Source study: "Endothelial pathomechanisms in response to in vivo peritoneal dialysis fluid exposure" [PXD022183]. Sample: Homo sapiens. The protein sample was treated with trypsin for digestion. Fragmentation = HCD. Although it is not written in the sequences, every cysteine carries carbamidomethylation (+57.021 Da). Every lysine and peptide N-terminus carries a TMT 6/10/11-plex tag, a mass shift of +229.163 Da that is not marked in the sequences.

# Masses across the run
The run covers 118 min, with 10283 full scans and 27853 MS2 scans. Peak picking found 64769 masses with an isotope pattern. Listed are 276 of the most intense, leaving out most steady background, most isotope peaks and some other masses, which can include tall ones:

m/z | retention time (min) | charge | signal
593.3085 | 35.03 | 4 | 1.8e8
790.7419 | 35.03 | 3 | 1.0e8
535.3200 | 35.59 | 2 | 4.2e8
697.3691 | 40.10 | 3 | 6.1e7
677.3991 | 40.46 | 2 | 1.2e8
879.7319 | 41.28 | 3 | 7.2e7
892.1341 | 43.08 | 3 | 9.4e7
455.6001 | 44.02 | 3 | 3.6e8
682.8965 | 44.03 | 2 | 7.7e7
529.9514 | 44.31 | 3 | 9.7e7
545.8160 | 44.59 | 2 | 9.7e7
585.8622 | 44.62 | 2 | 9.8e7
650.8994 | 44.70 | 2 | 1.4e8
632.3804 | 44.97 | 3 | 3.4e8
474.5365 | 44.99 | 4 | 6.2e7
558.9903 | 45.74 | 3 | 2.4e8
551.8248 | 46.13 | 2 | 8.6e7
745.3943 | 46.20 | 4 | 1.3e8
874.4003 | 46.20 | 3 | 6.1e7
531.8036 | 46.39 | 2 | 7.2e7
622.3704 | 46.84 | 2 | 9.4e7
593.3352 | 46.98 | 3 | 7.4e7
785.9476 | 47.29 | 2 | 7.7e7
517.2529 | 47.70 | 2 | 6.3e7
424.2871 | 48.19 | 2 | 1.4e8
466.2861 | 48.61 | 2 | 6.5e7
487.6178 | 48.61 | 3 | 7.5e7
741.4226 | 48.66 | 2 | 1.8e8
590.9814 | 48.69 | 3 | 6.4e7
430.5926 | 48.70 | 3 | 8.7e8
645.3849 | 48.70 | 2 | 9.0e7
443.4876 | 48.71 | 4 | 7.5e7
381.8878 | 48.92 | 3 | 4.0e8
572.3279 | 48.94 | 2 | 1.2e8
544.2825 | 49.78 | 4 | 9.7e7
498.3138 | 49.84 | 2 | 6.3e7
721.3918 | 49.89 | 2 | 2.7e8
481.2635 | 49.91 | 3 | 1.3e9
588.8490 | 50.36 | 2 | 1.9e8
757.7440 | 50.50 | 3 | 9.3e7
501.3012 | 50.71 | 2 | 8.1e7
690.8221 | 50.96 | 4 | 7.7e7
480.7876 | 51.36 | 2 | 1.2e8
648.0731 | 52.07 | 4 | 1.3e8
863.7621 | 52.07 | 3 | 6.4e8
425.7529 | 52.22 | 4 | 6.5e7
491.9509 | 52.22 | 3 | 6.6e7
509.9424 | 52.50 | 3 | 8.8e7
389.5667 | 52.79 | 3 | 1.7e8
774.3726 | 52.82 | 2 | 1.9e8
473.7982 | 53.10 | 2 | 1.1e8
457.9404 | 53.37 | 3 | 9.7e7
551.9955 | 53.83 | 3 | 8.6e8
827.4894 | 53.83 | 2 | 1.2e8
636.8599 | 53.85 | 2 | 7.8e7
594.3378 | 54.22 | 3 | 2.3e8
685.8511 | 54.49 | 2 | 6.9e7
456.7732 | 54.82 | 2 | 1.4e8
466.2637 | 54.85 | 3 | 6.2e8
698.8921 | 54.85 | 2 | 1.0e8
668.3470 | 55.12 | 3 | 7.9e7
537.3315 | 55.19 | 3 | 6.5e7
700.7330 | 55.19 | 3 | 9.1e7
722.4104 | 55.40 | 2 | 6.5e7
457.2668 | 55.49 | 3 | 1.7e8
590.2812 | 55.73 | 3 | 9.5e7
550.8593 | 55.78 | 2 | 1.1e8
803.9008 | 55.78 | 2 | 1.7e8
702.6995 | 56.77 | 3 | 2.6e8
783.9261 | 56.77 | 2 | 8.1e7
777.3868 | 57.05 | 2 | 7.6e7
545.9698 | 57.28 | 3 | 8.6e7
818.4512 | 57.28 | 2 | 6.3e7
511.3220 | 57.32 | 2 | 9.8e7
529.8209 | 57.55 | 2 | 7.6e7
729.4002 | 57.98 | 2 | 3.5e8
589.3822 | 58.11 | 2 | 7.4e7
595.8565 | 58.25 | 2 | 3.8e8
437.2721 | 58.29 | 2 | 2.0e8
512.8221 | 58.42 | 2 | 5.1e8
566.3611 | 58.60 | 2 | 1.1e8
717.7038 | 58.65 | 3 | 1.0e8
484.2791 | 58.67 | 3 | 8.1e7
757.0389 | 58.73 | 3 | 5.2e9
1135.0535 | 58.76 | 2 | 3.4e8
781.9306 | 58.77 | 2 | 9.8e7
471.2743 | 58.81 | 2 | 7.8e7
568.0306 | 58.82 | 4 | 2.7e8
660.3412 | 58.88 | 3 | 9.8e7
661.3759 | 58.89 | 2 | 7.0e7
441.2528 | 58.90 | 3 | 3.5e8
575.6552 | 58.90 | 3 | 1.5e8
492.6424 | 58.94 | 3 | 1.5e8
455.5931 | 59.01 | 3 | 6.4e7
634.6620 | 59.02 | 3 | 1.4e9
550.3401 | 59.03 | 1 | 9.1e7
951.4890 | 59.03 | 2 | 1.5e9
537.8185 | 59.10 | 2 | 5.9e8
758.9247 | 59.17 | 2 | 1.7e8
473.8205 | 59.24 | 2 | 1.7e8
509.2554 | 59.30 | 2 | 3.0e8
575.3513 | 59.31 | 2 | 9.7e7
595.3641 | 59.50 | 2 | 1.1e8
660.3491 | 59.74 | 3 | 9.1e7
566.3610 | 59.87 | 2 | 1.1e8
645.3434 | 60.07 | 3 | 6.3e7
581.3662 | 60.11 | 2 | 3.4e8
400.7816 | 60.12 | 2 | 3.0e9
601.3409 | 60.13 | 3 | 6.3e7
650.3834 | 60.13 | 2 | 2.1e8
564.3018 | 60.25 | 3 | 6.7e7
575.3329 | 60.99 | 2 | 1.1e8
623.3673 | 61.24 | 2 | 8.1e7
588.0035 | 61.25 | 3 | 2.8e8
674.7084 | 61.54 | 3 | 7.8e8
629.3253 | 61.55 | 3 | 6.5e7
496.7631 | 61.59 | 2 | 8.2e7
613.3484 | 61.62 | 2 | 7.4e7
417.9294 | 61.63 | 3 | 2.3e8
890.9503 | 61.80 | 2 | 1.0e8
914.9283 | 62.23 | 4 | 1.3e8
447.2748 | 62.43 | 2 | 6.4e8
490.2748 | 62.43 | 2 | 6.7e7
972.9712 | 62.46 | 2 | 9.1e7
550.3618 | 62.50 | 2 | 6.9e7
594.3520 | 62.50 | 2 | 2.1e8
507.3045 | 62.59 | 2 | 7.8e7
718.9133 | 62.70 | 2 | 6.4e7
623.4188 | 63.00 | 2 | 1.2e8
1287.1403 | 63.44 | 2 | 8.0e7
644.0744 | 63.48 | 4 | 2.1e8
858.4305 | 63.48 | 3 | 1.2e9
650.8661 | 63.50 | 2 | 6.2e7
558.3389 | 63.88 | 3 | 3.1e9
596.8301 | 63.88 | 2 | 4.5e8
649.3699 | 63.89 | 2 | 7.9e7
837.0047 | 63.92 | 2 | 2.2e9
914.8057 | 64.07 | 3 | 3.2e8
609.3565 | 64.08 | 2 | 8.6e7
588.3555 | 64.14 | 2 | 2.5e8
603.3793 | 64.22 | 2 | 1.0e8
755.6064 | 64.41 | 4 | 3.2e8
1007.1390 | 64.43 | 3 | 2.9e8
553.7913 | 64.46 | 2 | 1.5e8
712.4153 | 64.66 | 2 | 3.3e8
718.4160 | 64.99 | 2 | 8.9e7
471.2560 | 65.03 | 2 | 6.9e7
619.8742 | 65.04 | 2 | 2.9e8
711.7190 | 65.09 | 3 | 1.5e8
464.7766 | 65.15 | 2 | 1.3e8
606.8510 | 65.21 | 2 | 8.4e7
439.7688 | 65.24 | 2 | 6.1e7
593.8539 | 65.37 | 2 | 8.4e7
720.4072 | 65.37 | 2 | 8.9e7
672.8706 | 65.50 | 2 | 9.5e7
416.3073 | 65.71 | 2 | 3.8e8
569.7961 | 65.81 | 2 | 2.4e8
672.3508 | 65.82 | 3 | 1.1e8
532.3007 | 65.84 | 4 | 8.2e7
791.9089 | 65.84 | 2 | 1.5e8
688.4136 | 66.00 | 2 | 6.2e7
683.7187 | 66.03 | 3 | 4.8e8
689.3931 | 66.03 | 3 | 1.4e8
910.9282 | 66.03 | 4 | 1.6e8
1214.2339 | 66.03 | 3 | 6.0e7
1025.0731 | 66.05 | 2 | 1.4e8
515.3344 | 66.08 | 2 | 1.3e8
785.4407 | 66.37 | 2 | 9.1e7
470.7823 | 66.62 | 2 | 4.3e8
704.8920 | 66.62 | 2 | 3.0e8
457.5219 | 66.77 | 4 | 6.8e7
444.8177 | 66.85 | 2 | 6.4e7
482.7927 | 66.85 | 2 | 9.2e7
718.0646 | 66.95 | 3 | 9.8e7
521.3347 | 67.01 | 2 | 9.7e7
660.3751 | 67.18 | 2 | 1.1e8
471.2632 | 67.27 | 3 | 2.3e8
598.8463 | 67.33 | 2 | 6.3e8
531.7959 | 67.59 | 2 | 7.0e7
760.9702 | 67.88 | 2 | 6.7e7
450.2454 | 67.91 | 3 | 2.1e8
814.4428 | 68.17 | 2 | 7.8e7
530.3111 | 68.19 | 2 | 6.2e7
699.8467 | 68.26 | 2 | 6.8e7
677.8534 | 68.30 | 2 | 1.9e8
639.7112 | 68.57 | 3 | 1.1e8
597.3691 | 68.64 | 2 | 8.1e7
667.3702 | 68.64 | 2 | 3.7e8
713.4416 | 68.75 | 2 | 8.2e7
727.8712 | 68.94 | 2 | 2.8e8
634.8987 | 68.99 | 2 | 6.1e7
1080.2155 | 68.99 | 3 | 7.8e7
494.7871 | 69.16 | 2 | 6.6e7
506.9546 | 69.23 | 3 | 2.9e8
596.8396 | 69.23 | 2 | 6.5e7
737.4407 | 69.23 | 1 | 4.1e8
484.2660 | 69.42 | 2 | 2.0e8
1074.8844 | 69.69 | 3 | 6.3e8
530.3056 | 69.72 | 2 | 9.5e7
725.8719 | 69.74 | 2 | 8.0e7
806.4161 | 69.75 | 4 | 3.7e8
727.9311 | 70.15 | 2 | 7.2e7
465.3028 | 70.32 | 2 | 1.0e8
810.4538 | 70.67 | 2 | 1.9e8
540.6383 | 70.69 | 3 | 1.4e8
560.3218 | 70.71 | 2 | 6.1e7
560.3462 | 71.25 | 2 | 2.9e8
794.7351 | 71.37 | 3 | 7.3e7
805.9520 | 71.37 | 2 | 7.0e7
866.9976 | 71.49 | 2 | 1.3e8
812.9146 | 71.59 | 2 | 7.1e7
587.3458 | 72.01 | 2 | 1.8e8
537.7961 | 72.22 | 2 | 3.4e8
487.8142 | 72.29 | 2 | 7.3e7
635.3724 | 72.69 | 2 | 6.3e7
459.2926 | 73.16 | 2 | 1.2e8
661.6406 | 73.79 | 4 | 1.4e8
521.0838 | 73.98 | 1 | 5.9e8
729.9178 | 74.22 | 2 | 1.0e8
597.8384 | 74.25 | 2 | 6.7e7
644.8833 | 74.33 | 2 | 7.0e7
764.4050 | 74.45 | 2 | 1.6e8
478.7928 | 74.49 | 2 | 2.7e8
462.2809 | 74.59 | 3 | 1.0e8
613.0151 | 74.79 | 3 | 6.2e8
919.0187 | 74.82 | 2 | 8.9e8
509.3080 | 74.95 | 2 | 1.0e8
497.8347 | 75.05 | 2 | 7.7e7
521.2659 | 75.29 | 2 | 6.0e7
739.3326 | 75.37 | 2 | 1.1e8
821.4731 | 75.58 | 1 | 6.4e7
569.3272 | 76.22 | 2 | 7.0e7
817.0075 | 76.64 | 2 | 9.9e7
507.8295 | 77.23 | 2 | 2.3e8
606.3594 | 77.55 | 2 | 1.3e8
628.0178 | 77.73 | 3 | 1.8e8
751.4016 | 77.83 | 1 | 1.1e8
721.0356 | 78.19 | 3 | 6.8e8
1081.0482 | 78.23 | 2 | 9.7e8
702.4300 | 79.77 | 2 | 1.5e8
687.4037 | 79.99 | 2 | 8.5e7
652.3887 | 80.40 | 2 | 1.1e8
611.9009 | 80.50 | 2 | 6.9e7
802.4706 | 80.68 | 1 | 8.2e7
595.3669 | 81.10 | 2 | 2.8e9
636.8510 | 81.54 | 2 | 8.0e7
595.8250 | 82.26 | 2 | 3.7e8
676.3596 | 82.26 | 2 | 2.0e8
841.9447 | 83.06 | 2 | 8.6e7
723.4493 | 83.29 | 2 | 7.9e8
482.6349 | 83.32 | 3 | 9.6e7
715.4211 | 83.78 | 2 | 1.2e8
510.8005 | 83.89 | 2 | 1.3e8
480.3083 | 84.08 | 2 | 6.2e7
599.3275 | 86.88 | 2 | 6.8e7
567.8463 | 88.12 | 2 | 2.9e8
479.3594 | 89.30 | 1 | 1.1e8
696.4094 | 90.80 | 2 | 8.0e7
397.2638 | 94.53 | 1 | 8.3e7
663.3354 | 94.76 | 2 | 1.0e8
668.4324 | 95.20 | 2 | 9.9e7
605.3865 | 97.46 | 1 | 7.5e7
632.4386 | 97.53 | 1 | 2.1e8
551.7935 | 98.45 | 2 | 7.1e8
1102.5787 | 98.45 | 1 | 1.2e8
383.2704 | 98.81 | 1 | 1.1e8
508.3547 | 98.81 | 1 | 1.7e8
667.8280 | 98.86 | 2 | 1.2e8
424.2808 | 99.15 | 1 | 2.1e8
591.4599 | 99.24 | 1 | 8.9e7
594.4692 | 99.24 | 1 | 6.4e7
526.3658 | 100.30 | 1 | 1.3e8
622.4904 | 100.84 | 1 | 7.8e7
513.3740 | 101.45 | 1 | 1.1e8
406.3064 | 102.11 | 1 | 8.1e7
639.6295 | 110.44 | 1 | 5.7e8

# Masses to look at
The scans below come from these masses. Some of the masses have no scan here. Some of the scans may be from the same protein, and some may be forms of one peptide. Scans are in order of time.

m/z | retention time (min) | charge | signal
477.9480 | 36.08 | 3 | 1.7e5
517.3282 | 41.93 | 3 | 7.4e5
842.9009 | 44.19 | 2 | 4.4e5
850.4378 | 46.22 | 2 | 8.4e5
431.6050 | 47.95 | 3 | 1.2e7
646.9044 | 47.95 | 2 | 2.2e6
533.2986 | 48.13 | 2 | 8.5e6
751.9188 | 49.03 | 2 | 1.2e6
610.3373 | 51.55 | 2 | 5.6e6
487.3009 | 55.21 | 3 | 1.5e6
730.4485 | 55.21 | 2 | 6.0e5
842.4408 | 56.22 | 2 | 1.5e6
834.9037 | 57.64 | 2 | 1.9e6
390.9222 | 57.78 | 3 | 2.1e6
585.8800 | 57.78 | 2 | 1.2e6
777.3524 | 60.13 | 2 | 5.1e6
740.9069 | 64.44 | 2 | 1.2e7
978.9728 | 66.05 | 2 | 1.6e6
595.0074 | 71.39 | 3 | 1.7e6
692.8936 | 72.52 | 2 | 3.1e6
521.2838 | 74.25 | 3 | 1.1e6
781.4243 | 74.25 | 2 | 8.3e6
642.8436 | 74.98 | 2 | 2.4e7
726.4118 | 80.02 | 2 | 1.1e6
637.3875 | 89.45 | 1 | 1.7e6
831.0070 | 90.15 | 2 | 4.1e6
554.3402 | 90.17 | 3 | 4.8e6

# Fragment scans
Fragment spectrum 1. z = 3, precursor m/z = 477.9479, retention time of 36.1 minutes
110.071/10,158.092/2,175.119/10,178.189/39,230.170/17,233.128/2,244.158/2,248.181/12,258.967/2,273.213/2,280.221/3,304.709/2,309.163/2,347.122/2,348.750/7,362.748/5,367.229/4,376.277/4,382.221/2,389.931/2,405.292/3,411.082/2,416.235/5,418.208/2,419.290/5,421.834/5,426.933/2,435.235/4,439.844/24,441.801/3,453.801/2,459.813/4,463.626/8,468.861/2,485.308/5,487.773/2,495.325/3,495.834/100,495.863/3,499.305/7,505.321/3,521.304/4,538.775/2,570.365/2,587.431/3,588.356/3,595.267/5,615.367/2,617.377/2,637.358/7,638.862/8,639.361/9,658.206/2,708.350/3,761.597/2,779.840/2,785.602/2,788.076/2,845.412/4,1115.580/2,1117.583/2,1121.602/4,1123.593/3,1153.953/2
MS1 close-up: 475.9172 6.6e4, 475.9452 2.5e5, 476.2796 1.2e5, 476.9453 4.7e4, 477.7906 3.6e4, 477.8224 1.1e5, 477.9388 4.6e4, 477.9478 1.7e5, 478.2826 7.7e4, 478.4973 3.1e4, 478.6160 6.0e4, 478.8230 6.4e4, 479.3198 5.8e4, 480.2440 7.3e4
Rank 1: KHICPYR - strong, 90%
Source protein: Carboxypeptidase M (CPM, P14384)
Peak identities:
110.071	imm H
158.092	y1-17
175.119	y1
230.170	whole tag
362.748	b2^2
418.208	y3-17
419.290	b3^2
435.235	y3
499.305	b4^2
587.431	b1
595.267	y4
708.350	y5
845.412	y6

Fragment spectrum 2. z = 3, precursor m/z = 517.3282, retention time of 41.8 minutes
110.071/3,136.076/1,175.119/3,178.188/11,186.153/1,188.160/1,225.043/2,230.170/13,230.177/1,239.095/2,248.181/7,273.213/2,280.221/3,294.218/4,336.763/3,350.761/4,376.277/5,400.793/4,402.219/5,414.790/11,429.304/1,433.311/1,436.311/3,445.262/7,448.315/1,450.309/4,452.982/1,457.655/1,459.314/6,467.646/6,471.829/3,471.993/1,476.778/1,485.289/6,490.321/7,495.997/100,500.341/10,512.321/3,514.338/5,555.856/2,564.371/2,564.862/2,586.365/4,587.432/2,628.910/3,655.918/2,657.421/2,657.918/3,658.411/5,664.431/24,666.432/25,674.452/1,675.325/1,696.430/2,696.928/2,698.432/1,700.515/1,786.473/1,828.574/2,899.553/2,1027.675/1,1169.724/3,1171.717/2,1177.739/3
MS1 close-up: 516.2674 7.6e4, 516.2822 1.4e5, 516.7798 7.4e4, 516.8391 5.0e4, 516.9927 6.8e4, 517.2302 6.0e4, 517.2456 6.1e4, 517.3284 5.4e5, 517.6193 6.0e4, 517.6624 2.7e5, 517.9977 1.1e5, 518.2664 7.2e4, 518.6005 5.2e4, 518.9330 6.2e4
Rank 1: KLQAQM[Oxidation]K - strong, 90%
Source protein: Myosin-11 (MYH11, P35749) (or a close relative)
Peak identities:
230.170	whole tag
294.218	b1^2
350.761	b2^2
376.277	y1
414.790	b3^2
450.309	b4^2
459.314	y2-64
495.997	precursor-64^3
514.338	b5^2
587.432	b1
658.411	y4-64
700.515	b2
786.473	y5-64
828.574	b3
899.553	y6-64
1027.675	b5

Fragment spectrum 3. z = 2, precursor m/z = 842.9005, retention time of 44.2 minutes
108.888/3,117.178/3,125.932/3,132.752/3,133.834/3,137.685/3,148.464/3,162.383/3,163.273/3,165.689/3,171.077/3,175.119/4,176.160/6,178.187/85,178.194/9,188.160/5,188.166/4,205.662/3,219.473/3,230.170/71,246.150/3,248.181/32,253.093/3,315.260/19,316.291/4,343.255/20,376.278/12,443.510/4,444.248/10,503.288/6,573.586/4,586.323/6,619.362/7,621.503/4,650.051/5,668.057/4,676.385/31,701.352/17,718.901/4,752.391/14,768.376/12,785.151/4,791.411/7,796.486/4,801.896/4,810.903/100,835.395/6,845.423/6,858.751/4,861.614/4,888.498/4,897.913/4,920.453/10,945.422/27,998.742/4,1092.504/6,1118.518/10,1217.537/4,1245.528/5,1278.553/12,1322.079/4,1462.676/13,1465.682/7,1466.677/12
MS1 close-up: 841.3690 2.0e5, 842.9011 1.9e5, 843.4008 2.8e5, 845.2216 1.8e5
Rank 1: ICM[Oxidation]DEDGNEK - very strong, 99%
Source protein: von Willebrand factor (VWF, P04275)
Peak identities:
230.170	whole tag
315.260	a1
343.255	b1
376.278	y1
503.288	b2
586.323	b3-64
619.362	y3
676.385	y4
701.352	b4-64
791.411	y5
810.903	precursor-64^2
920.453	y6
945.422	b6-64
1118.518	y8-64
1245.528	b9-64
1278.553	y9-64

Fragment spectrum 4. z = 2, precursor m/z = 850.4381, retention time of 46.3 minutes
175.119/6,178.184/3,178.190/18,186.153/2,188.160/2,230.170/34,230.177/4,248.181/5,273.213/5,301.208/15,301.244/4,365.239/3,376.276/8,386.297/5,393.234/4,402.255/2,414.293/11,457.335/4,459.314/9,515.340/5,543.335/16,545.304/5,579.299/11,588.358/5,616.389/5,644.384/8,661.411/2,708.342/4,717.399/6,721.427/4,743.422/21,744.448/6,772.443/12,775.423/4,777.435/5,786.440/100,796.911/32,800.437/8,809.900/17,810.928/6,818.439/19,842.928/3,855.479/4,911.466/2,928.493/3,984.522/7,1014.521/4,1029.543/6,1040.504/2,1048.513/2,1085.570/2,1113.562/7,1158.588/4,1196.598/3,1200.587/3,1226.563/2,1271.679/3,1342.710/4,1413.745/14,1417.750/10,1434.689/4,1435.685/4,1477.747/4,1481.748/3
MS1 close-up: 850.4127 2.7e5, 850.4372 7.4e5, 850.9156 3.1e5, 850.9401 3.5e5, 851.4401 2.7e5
Rank 1: ALETQM[Oxidation]EEM[Oxidation]K - very strong, 99%
Source protein: Myosin-11 (MYH11, P35749)
Peak identities:
230.170	whole tag
273.213	a1
301.208	b1
376.276	y1
386.297	a2
414.293	b2
459.314	y2-64
515.340	a3
543.335	b3
588.358	y3-64
616.389	a4
644.384	b4
717.399	y4-64
744.448	a5
772.443	b5
818.439	precursor-64^2
855.479	b6-64
984.522	b7-64
1048.513	b7
1113.562	b8-64

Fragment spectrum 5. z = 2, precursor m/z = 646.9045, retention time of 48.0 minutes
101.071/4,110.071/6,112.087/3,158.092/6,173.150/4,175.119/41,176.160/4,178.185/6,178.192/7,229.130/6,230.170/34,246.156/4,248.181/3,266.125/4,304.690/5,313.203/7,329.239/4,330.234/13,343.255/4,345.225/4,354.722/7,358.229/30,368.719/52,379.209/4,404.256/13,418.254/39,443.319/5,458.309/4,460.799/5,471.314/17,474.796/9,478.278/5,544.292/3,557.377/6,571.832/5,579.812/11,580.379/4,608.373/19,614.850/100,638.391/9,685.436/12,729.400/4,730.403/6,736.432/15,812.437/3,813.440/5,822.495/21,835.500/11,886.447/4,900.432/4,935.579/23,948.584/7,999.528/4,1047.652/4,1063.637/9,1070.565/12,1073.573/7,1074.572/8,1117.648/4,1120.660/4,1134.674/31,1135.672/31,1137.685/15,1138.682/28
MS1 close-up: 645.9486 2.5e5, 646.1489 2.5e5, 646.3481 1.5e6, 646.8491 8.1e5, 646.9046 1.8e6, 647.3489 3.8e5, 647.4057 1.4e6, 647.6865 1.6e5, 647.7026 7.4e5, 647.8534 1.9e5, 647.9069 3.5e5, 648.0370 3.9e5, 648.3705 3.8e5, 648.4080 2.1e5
Rank 1: QLHQVIVAR - very strong, 99%
Source protein: Calpain-2 catalytic subunit (CAPN2, P17655)
Peak identities:
101.071	imm Q
110.071	imm H
112.087	imm R-17
158.092	y1-17
175.119	y1
229.130	y2-17
230.170	whole tag
246.156	y2
266.125	internal HQ
330.234	a1
345.225	y3
358.229	b1
368.719	b4^2
379.209	internal LHQ
418.254	b5^2
443.319	a2
458.309	y4
471.314	b2
474.796	b6^2
478.278	internal LHQV
557.377	y5
580.379	a3
608.373	b3
638.391	precursor-17^2
685.436	y6
736.432	b4
822.495	y7
835.500	b5
935.579	y8
948.584	b6
1047.652	b7

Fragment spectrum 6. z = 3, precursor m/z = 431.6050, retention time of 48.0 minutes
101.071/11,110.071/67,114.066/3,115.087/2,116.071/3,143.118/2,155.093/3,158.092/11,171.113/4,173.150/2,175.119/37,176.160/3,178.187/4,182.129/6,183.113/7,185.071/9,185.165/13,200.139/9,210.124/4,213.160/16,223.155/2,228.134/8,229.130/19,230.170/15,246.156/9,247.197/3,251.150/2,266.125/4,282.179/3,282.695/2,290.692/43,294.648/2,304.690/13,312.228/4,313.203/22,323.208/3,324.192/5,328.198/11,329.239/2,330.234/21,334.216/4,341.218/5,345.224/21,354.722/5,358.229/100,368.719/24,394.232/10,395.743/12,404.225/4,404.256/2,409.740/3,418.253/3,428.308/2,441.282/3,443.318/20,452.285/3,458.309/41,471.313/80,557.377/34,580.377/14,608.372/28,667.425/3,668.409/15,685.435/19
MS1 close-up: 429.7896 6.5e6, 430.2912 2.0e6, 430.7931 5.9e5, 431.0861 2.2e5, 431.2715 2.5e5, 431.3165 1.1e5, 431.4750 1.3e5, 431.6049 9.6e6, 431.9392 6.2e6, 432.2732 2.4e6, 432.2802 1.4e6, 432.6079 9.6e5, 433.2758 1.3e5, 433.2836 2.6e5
Same neutral mass as scan 5, at another charge and at about the same time. The peaks in common include scan 5's b4^2, b5^2, y1, y2, y3, y4, y5 and y6.
Rank 1: QLHQVIVAR - very strong, 99%
Source protein: Calpain-2 catalytic subunit (CAPN2, P17655)
Peak identities:
101.071	imm Q
110.071	imm H
143.118	internal VA-28
158.092	y1-17
171.113	internal VA
175.119	y1
185.165	internal VI-28
200.139	internal QV-28
213.160	internal VI
223.155	internal LH-28
228.134	internal QV
229.130	y2-17
230.170	whole tag
246.156	y2
251.150	internal LH
266.125	internal HQ
304.690	b3^2
312.228	internal VIV
328.198	y3-17
330.234	a1
341.218	internal QVI
345.224	y3
358.229	b1
368.719	b4^2
409.740	b5-17^2
418.253	b5^2
441.282	y4-17
443.318	a2
458.309	y4
471.313	b2
557.377	y5
580.377	a3
608.372	b3
668.409	y6-17
685.435	y6

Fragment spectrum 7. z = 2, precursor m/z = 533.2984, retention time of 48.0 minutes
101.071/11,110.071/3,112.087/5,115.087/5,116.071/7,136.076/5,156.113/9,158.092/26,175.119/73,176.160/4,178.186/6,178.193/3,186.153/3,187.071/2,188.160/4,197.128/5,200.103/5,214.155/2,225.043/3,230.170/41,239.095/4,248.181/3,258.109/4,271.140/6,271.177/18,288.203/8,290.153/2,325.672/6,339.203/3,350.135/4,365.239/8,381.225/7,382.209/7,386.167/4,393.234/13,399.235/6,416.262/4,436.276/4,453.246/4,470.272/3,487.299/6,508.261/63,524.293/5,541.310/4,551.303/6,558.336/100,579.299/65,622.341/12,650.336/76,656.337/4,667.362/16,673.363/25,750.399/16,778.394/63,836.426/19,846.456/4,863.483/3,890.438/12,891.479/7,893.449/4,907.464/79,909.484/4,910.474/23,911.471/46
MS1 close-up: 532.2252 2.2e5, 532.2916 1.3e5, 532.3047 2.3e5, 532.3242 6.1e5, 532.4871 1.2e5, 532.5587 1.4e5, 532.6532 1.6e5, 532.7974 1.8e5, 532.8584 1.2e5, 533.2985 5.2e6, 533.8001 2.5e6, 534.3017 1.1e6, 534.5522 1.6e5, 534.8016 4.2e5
Rank 1: YDAAQLR - very strong, 99%
Source protein: von Willebrand factor (VWF, P04275)
Peak identities:
101.071	imm Q
112.087	imm R-17
136.076	imm Y
158.092	y1-17
175.119	y1
187.071	internal DA
200.103	internal AQ
230.170	whole tag
258.109	internal DAA
271.140	internal AAQ
271.177	y2-17
288.203	y2
365.239	a1
386.167	internal DAAQ
393.234	b1
399.235	y3-17
416.262	y3
470.272	y4-17
487.299	y4
508.261	b2
524.293	precursor-18^2
541.310	y5-17
551.303	a3
558.336	y5
579.299	b3
622.341	a4
650.336	b4
656.337	y6-17
673.363	y6
750.399	a5
778.394	b5
863.483	a6
891.479	b6

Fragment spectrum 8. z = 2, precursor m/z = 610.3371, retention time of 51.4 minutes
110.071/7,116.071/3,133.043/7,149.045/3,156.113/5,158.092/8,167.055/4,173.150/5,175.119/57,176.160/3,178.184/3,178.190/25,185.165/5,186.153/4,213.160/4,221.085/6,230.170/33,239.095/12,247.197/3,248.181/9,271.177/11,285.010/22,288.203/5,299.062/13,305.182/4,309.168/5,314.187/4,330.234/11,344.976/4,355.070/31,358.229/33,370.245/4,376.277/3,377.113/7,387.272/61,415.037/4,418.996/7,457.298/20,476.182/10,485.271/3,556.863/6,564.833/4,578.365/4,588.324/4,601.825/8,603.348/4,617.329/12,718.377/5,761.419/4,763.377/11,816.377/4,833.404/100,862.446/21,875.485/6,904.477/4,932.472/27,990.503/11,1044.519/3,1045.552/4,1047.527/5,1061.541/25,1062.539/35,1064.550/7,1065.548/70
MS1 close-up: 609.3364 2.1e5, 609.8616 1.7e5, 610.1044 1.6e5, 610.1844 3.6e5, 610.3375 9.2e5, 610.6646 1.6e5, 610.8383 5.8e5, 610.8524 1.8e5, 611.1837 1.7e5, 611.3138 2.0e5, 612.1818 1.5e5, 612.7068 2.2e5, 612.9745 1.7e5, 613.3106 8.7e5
Rank 1: QVCTDVIR - very strong, 99%
Source protein: Collagen alpha-1(XXI) chain (COL21A1, Q96P44)
Peak identities:
133.043	imm C(cam)
158.092	y1-17
175.119	y1
185.165	internal VI-28
213.160	internal VI
230.170	whole tag
271.177	y2-17
288.203	y2
330.234	a1
358.229	b1
370.245	y3-17
377.113	internal CTD
387.272	y3
457.298	b2
476.182	internal VCTD
485.271	y4-17
601.825	precursor-17^2
603.348	y5
617.329	b3
718.377	b4
763.377	y6
816.377	b5-17
833.404	b5
862.446	y7
904.477	a6
932.472	b6
1045.552	b7

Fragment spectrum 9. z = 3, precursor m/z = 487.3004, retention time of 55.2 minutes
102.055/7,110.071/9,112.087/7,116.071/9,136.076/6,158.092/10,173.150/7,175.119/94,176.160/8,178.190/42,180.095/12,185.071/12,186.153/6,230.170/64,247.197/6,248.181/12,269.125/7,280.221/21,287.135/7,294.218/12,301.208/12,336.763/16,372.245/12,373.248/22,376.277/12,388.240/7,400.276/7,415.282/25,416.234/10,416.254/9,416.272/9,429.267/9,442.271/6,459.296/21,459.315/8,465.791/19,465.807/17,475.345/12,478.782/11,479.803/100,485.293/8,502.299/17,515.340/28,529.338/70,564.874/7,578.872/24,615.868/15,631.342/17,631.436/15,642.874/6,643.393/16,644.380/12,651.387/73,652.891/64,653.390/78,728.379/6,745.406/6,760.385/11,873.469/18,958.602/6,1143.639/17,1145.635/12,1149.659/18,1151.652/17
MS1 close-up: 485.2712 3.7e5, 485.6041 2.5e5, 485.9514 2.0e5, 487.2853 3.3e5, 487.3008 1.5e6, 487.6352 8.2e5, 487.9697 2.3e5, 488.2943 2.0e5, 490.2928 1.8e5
Rank 1: KIEEVVER - very strong, 99%
Source protein: Aldehyde dehydrogenase X, mitochondrial (ALDH1B1, P30837)
Peak identities:
102.055	imm E
112.087	imm R-17
158.092	y1-17
175.119	y1
230.170	whole tag
287.135	y2-17
294.218	b1^2
415.282	b3^2
479.803	b4^2
502.299	y4
529.338	b5^2
578.872	b6^2
631.342	y5
643.393	b7^2
760.385	y6
873.469	y7
958.602	b4

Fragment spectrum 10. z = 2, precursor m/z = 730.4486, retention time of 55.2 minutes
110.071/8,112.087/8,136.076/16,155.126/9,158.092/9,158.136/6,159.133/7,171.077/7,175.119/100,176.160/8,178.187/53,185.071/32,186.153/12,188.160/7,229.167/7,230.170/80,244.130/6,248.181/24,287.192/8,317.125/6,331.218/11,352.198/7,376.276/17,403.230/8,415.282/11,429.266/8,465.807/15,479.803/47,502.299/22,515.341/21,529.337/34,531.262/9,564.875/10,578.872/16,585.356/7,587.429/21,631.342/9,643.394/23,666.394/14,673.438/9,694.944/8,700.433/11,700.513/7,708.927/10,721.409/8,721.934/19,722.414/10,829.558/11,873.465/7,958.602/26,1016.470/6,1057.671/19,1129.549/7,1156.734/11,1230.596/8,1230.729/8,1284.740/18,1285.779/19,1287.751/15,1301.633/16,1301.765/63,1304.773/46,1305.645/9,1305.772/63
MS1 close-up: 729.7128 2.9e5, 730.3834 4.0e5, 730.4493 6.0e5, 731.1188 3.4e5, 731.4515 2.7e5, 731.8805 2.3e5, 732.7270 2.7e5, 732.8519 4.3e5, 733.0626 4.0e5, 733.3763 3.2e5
Same neutral mass as scan 9, at another charge and at about the same time. The peaks in common include scan 9's b4^2, b5^2, b6^2, b7^2, y1, y4, y5 and y7.
Rank 1: KIEEVVER - very strong, 99%
Source protein: Aldehyde dehydrogenase X, mitochondrial (ALDH1B1, P30837)
Peak identities:
112.087	imm R-17
158.092	y1-17
175.119	y1
230.170	whole tag
403.230	y3
479.803	b4^2
502.299	y4
529.337	b5^2
578.872	b6^2
587.429	b1
631.342	y5
643.394	b7^2
700.513	b2
721.934	precursor-17^2
829.558	b3
873.465	y7
958.602	b4
1057.671	b5
1156.734	b6
1285.779	b7

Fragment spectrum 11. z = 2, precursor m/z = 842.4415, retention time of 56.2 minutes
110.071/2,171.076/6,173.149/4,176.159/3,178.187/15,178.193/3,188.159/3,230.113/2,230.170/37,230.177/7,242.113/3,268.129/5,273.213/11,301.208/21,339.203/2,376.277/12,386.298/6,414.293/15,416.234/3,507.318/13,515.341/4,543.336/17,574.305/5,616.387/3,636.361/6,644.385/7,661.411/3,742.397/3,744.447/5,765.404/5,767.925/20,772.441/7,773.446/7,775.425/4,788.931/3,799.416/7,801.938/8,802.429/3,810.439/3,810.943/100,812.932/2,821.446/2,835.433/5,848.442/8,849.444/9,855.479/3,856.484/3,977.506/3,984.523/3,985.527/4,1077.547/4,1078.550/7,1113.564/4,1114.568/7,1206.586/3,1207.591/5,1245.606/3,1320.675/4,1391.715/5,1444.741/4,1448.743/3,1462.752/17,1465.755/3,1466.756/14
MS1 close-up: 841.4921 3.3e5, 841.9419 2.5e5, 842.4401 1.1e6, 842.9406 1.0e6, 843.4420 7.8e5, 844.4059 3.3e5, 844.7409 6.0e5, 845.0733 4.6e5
Compared with scan 4, the neutral mass is about 15.99 Da lighter. Shared peaks include that scan's b1, b2, b3, b4, b5 and y1.
Rank 1: ALETQM[Oxidation]EEMK - very strong, 99%
Source protein: Myosin-11 (MYH11, P35749)
Peak identities:
230.170	whole tag
273.213	a1
301.208	b1
376.277	y1
386.298	a2
414.293	b2
507.318	y2
515.341	a3
543.336	b3
616.387	a4
636.361	y3
644.385	b4
744.447	a5
765.404	y4
772.441	b5
810.439	precursor-64^2
848.442	y5-64
855.479	b6-64
856.484	b6-64 M+1
984.523	b7-64
1077.547	y7-64
1113.564	b8-64
1206.586	y8-64

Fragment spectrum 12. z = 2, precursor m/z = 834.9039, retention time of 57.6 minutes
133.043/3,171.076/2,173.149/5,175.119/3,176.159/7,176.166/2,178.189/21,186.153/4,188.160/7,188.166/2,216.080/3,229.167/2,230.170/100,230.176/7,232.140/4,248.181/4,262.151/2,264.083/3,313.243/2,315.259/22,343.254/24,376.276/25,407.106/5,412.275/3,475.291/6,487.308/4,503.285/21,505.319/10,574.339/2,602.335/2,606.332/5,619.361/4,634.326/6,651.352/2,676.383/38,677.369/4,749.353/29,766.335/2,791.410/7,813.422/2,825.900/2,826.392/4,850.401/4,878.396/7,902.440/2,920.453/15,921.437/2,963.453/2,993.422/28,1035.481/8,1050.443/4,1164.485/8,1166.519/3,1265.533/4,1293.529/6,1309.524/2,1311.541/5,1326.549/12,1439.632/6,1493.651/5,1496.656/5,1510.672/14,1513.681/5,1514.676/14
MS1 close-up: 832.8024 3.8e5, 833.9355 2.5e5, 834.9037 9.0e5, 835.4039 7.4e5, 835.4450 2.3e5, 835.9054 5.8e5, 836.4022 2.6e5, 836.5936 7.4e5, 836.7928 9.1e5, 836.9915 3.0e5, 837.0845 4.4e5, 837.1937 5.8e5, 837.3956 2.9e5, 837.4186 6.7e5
Compared with scan 3, the neutral mass is about 15.99 Da lighter. Recurring here: scan 3's b1, b2, y1, y3, y4, y5 and y6.
Rank 1: ICMDEDGNEK - very strong, 99%
Source protein: von Willebrand factor (VWF, P04275)
Peak identities:
133.043	imm C(cam)
230.170	whole tag
315.259	a1
343.254	b1
376.276	y1
407.106	internal CMD
475.291	a2
487.308	y2-18
503.285	b2
505.319	y2
602.335	y3-17
606.332	a3
619.361	y3
634.326	b3
676.383	y4
749.353	b4
791.410	y5
825.900	precursor-18^2
826.392	precursor-17^2
850.401	a5
878.396	b5
902.440	y6-18
920.453	y6
993.422	b6
1035.481	y7
1050.443	b7
1164.485	b8
1166.519	y8
1265.533	a9
1293.529	b9
1309.524	y9-17
1326.549	y9

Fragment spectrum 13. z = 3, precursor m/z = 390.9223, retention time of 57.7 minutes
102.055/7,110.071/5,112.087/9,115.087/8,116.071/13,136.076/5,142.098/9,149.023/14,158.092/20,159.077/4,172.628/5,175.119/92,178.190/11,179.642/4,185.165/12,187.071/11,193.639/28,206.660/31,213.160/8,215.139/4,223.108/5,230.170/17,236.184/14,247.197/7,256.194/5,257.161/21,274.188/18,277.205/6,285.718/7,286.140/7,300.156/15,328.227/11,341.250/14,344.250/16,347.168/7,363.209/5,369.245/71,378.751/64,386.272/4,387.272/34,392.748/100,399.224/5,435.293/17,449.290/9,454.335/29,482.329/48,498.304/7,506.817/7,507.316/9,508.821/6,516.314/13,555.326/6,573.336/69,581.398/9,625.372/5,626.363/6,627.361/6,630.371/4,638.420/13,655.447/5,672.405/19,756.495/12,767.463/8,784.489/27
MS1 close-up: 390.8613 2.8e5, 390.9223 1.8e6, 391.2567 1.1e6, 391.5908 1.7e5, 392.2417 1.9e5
Rank 1: RLVGEIVR - strong, 85%; RIVGELVR - very weak, 10%
The sequence fits with Ile and with Leu.
Source protein: Nucleoside diphosphate kinase 3 (NME3, Q13232) (or a close relative)
Peak identities (top candidate):
102.055	imm E
112.087	imm R-17
158.092	y1-17
159.077	internal GE-28
175.119	y1
185.165	internal LV-28
187.071	internal GE
193.639	b1^2
213.160	internal LV
230.170	whole tag
257.161	y2-17
274.188	y2
286.140	internal VGE
300.156	internal GEI
328.227	b4^2
386.272	b1
387.272	y3
392.748	b5^2
399.224	internal LVGE
449.290	b6^2
482.329	b2-17
498.304	y4-18
516.314	y4
555.326	y5-18
573.336	y5
581.398	b3-17
638.420	b4-17
655.447	b4
672.405	y6
756.495	a5
767.463	b5-17
784.489	b5

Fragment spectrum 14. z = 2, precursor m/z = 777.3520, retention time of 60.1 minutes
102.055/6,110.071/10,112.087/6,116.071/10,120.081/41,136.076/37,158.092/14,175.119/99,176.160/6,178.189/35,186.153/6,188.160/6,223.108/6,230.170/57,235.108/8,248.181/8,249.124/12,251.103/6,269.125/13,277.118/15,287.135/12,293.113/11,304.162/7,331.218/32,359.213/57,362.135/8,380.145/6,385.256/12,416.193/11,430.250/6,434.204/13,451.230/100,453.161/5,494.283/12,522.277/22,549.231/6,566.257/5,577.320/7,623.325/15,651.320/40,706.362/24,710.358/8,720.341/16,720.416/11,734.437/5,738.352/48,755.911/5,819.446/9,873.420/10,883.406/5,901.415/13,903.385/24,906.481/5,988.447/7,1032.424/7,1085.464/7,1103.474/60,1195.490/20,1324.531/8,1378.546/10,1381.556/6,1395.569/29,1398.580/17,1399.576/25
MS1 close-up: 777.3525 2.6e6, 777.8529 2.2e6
Rank 1: EYESYSDFER - very strong, 99%
Source protein: Complement component C8 beta chain (C8B, P07358)
Peak identities:
102.055	imm E
112.087	imm R-17
120.081	imm F
136.076	imm Y
158.092	y1-17
175.119	y1
223.108	internal SY-28
230.170	whole tag
249.124	internal FE-28
251.103	internal SY
277.118	internal FE
287.135	y2-17
293.113	internal YE
304.162	y2
331.218	a1
359.213	b1
362.135	internal YES-18
380.145	internal YES
434.204	y3-17
451.230	y3
453.161	internal SYSD
494.283	a2
522.277	b2
549.231	y4-17
566.257	y4
623.325	a3
651.320	b3
710.358	a4
720.341	b4-18
738.352	b4
873.420	a5
883.406	b5-18
901.415	b5
903.385	y7
988.447	b6
1032.424	y8
1085.464	b7-18
1103.474	b7
1195.490	y9

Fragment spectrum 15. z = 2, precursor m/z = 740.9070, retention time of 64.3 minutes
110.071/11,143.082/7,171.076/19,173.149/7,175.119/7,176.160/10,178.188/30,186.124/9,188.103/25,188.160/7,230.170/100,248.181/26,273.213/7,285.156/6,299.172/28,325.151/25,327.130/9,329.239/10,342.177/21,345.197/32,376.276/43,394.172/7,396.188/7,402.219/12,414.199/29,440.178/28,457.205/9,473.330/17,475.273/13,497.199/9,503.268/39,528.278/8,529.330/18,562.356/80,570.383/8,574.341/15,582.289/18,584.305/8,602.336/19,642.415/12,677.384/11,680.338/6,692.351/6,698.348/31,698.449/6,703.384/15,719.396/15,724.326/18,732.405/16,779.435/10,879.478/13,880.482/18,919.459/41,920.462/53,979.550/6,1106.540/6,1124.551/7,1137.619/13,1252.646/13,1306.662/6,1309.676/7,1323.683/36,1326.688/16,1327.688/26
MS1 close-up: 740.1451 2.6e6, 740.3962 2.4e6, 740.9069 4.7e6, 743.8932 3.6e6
Rank 1: DGTVTTDWK - very strong, 99%
Source protein: von Willebrand factor (VWF, P04275)
Peak identities:
230.170	whole tag
345.197	b1
376.276	y1
402.219	b2
475.273	a3
503.268	b3
562.356	y2
574.341	a4
602.336	b4
677.384	y3
703.384	b5
879.478	y5
919.459	b7

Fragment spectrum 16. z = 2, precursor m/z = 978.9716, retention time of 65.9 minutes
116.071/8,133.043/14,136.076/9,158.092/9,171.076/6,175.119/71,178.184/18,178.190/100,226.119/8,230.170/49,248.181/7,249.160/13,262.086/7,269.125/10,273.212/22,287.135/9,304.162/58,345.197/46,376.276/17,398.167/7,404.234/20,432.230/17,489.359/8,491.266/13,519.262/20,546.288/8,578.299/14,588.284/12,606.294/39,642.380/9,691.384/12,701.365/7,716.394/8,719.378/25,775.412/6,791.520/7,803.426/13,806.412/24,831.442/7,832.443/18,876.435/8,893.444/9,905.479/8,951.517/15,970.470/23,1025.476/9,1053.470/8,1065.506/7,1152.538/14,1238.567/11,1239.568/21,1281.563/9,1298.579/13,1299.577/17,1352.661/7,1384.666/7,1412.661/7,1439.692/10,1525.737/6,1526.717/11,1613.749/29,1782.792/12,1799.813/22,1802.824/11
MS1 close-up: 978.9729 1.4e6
Rank 1: DSSSLSSCTSGILEER - very strong, 99%
Source protein: Cdc42 effector protein 4 (CDC42EP4, Q9H3Q1)
Peak identities:
133.043	imm C(cam)
158.092	y1-17
175.119	y1
230.170	whole tag
262.086	internal CT
287.135	y2-17
304.162	y2
345.197	b1
404.234	a2
432.230	b2
491.266	a3
519.262	b3
546.288	y4
578.299	a4
588.284	b4-18
606.294	b4
691.384	a5
701.365	b5-18
716.394	y6
719.378	b5
803.426	y7
806.412	b6
893.444	b7
970.470	precursor-17^2
1025.476	a8
1053.470	b8
1238.567	y11
1298.579	b11
1299.577	b11 M+1

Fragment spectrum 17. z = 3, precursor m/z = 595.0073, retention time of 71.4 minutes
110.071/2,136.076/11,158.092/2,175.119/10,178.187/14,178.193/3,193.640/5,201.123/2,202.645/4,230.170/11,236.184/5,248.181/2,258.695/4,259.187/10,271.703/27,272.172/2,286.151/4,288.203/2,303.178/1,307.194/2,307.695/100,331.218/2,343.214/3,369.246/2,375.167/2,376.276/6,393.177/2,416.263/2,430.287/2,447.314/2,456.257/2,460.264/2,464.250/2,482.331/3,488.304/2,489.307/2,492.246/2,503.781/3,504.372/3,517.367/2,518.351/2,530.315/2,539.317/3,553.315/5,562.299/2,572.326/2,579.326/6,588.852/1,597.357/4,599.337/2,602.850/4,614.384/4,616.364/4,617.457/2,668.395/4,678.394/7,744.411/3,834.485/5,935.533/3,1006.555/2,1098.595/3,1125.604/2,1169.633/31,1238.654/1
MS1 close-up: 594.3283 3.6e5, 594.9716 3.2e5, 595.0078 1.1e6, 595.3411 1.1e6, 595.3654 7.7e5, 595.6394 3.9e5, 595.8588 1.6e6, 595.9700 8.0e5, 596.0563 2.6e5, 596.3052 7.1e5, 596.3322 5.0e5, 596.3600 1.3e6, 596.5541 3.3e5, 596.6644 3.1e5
Rank 1: RLN[Deamidated]AYTGVVYLQR - very strong, 99%
Source protein: Fibulin-2 (FBLN2, P98095)
Peak identities:
136.076	imm Y
158.092	y1-17
175.119	y1
193.640	b1^2
230.170	whole tag
286.151	y2-17
303.178	y2
307.695	b3^2
343.214	b4^2
393.177	internal AYTG
416.263	y3
482.331	b2-17
503.781	b7^2
553.315	b8^2
562.299	y4-17
579.326	y4
597.357	b3-17
602.850	b9^2
614.384	b3
668.395	b4-17
678.394	y5
834.485	y7
935.533	y8
1006.555	b7
1098.595	y9
1169.633	y10

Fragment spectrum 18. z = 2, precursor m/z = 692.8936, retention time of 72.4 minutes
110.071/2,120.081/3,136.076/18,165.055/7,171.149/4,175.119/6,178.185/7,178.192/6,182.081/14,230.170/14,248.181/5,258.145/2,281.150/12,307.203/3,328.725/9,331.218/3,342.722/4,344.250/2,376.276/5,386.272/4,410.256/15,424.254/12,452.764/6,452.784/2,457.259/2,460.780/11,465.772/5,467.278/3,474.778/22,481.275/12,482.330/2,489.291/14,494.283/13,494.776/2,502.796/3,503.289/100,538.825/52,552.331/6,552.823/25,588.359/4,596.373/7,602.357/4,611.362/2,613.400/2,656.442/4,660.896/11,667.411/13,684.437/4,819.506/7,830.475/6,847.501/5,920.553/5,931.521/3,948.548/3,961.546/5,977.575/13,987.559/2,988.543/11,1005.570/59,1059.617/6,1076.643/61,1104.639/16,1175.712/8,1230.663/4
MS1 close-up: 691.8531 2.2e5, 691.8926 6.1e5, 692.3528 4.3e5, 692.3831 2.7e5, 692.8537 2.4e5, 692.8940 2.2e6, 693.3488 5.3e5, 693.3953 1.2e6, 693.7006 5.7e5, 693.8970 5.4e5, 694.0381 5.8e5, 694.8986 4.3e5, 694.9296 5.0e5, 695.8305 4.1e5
Rank 1: RLNAYTGVVY - very strong, 99%
Source protein: Fibulin-2 (FBLN2, P98095)
Peak identities:
136.076	imm Y
182.081	y1
230.170	whole tag
258.145	internal TGV
281.150	y2
386.272	b1
424.254	b5^2
465.772	b6-18^2
474.778	b6^2
482.330	b2-17
494.283	b7-18^2
494.776	b7-17^2
503.289	b7^2
552.823	b8^2
596.373	b3-17
602.357	b9^2
613.400	b3
656.442	a4
667.411	b4-17
684.437	b4
819.506	a5
830.475	b5-17
847.501	b5
920.553	a6
931.521	b6-17
948.548	b6
977.575	a7
987.559	b7-18
988.543	b7-17
1005.570	b7
1076.643	a8
1104.639	b8

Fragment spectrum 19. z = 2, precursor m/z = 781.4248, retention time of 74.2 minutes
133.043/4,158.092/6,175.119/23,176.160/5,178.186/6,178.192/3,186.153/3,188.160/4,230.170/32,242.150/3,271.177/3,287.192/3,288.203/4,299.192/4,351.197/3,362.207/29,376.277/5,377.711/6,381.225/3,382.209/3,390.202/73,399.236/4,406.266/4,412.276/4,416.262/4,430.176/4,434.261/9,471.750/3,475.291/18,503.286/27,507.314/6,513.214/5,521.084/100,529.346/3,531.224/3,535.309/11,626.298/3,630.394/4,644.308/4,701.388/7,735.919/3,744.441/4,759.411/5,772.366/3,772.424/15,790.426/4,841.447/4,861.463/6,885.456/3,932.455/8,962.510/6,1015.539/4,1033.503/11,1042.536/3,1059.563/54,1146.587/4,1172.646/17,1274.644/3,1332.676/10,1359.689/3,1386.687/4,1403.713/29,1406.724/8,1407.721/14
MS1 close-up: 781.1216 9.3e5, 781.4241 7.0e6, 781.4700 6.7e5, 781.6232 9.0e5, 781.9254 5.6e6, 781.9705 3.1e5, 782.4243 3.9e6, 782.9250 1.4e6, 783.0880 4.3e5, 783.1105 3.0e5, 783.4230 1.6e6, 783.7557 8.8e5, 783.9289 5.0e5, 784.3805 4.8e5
Rank 1: CLPTACTIQLR - very strong, 99%
Source protein: von Willebrand factor (VWF, P04275)
Peak identities:
133.043	imm C(cam)
158.092	y1-17
175.119	y1
230.170	whole tag
242.150	internal IQ
271.177	y2-17
288.203	y2
362.207	a1
390.202	b1
399.236	y3-17
416.262	y3
430.176	internal PTAC
475.291	a2
503.286	b2
529.346	y4
531.224	internal PTACT
630.394	y5
644.308	internal PTACTI
701.388	b4
772.424	b5
790.426	y6
861.463	y7
932.455	b6
962.510	y8
1033.503	b7
1042.536	y9-17
1059.563	y9
1146.587	b8
1172.646	y10
1274.644	b9

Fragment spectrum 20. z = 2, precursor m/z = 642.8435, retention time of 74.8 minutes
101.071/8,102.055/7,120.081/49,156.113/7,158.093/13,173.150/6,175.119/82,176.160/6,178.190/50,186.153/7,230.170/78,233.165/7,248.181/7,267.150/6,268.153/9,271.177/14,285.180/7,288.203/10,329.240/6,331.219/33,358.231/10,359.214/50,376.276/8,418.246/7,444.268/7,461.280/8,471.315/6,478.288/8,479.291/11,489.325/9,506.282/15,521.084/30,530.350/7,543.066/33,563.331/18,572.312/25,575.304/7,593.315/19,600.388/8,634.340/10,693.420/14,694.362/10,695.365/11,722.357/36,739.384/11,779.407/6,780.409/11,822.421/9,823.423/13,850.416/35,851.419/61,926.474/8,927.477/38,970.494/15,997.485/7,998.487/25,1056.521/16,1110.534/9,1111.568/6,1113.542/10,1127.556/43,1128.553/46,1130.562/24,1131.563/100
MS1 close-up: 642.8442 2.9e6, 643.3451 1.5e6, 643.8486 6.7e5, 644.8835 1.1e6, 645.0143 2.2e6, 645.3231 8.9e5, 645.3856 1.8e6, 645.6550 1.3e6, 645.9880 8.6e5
Rank 1: EFSEQFIR - very strong, 99%
Source protein: Collagen alpha-1(XXI) chain (COL21A1, Q96P44)
Peak identities:
101.071	imm Q
102.055	imm E
120.081	imm F
158.093	y1-17
175.119	y1
230.170	whole tag
271.177	y2-17
288.203	y2
331.219	a1
359.214	b1
418.246	y3-17
478.288	a2
506.282	b2
563.331	y4
575.304	b3-18
593.315	b3
694.362	a4
722.357	b4
779.407	y6
822.421	a5
850.416	b5
926.474	y7
997.485	b6

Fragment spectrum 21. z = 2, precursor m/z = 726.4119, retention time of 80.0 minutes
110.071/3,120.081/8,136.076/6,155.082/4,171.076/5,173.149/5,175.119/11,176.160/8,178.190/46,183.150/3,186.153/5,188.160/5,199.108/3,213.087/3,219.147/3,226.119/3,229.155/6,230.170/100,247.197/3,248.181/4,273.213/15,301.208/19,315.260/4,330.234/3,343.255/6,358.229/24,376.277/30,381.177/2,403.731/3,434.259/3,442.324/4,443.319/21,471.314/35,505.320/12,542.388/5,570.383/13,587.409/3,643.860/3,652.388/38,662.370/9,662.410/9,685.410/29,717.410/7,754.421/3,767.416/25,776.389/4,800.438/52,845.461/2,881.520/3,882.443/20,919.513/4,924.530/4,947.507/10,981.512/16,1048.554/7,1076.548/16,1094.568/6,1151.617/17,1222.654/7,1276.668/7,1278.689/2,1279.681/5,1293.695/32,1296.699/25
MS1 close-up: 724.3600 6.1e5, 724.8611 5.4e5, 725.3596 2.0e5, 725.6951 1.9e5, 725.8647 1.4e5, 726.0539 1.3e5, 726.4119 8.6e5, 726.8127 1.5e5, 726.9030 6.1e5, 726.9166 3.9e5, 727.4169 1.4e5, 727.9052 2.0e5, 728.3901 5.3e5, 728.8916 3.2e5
Rank 1: AGLVDDFEK - very strong, 99%
Source protein: ATP synthase peripheral stalk subunit d, mitochondrial (ATP5PD, O75947)
Peak identities:
120.081	imm F
230.170	whole tag
273.213	a1
301.208	b1
330.234	a2
358.229	b2
376.277	y1
443.319	a3
471.314	b3
505.320	y2
542.388	a4
570.383	b4
652.388	y3
685.410	b5
717.410	precursor-18^2
767.416	y4
800.438	b6
882.443	y5
919.513	a7
947.507	b7
981.512	y6
1048.554	a8
1076.548	b8
1151.617	y8

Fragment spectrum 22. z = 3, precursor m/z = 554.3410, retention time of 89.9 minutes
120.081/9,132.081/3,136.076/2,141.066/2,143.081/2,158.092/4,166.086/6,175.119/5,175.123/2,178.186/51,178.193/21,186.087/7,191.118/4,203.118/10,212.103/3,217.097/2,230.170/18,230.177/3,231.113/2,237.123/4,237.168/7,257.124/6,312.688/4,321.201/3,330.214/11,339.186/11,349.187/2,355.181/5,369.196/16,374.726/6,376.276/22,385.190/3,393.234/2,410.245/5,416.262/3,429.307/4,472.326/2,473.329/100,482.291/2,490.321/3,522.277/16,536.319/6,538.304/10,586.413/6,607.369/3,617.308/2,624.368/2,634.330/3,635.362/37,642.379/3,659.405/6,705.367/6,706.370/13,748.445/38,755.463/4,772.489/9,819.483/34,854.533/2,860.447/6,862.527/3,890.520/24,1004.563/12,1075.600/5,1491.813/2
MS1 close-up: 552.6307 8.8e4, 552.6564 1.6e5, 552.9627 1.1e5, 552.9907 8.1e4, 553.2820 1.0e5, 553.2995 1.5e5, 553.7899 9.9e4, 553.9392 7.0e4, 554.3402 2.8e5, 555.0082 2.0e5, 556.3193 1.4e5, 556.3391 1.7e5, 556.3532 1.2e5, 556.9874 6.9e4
Rank 1: YEILAANAIPK - very strong, 99%
Source protein: Myosin-11 (MYH11, P35749)
Peak identities:
136.076	imm Y
143.081	internal AA
158.092	internal AN-28
186.087	internal AN
230.170	whole tag
237.168	y2^2
257.124	internal AAN
376.276	y1
393.234	b1
473.329	y2
522.277	b2
586.413	y3
607.369	a3
635.362	b3
748.445	b4
819.483	b5
862.527	a6
890.520	b6
1004.563	b7
1075.600	b8

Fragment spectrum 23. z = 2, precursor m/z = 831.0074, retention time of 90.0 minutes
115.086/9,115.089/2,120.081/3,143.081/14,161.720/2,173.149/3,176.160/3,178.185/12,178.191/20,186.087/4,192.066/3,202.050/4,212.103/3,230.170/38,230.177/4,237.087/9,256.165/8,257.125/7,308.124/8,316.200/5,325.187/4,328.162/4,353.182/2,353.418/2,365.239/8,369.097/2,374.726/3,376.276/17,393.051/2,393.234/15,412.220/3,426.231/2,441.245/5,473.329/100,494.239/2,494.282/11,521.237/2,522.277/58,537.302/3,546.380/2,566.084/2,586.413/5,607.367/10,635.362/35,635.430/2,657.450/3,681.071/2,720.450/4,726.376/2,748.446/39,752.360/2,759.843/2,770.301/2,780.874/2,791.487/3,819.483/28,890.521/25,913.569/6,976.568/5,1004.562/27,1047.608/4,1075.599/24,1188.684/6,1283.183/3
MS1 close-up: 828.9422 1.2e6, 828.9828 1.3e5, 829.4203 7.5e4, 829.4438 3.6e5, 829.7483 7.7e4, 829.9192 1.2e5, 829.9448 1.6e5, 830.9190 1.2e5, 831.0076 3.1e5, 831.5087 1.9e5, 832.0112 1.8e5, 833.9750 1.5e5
Same neutral mass as scan 22, in a different charge state and at about the same time. The peaks in common include that scan's b4, b5, b6, b7, b8, y1, y2 and y3.
Rank 1: YEILAANAIPK - very strong, 99%
Source protein: Myosin-11 (MYH11, P35749)
Peak identities:
115.086	internal AA-28
143.081	internal AA
186.087	internal AN
230.170	whole tag
256.165	internal LAA
257.125	internal AAN
328.162	internal AANA
365.239	a1
376.276	y1
393.234	b1
473.329	y2
494.282	a2
522.277	b2
586.413	y3
607.367	a3
635.362	b3
657.450	y4
720.450	a4
748.446	b4
791.487	a5
819.483	b5
890.521	b6
913.569	y7
976.568	a7
1004.562	b7
1047.608	a8
1075.599	b8
1188.684	b9

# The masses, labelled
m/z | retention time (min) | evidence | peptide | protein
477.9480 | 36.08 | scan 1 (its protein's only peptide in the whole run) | KHICPYR | CPM (rests on one peptide)
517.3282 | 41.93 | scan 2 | KLQAQM[Oxidation]K | MYH11 (or a close relative)
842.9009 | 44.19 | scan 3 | ICM[Oxidation]DEDGNEK | VWF
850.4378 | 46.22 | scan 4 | ALETQM[Oxidation]EEM[Oxidation]K | MYH11
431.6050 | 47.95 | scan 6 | QLHQVIVAR | CAPN2
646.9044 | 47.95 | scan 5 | QLHQVIVAR | CAPN2
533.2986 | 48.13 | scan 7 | YDAAQLR | VWF
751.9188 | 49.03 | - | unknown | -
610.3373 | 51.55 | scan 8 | QVCTDVIR | COL21A1
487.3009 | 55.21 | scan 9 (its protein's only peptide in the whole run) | KIEEVVER | ALDH1B1 (rests on one peptide)
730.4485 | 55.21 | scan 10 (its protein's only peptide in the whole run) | KIEEVVER | ALDH1B1 (rests on one peptide)
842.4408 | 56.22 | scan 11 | ALETQM[Oxidation]EEMK | MYH11
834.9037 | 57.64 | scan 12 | ICMDEDGNEK | VWF
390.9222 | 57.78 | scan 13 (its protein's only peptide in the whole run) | RLVGEIVR | NME3 (or a close relative) (rests on one peptide)
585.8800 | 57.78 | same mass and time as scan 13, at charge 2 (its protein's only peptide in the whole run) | RLVGEIVR | NME3 (or a close relative) (rests on one peptide)
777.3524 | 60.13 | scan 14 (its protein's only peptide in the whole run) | EYESYSDFER | C8B (rests on one peptide)
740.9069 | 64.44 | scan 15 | DGTVTTDWK | VWF
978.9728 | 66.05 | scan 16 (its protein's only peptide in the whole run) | DSSSLSSCTSGILEER | CDC42EP4 (rests on one peptide)
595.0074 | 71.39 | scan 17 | RLN[Deamidated]AYTGVVYLQR | FBLN2
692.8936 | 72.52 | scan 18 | RLNAYTGVVY | FBLN2
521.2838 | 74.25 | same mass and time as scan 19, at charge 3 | CLPTACTIQLR | VWF
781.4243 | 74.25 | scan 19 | CLPTACTIQLR | VWF
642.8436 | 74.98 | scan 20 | EFSEQFIR | COL21A1
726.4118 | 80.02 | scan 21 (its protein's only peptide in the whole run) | AGLVDDFEK | ATP5PD (rests on one peptide)
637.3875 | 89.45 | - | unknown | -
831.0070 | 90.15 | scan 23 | YEILAANAIPK | MYH11
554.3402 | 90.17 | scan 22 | YEILAANAIPK | MYH11

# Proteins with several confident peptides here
- Scans 2, 4, 11, 22 and 23: 3 peptides of Myosin-11 (MYH11, P35749). These scans cover residues 728-738, 1536-1545 and 1649-1655 of its 1972 residues. 1 of the peptides could also come from a close relative.
- Scans 3, 7, 12, 15 and 19: 4 peptides of von Willebrand factor (VWF, P04275). These scans cover residues 1831-1837, 1878-1887, 2100-2108 and 2644-2654 of its 2813 residues.
- Scans 8 and 20: 2 peptides of Collagen alpha-1(XXI) chain (COL21A1, Q96P44). These scans cover residues 787-802 of its 957 residues.
- Scans 17 and 18: 2 peptides of Fibulin-2 (FBLN2, P98095). These scans cover residues 1134-1146 of its 1184 residues.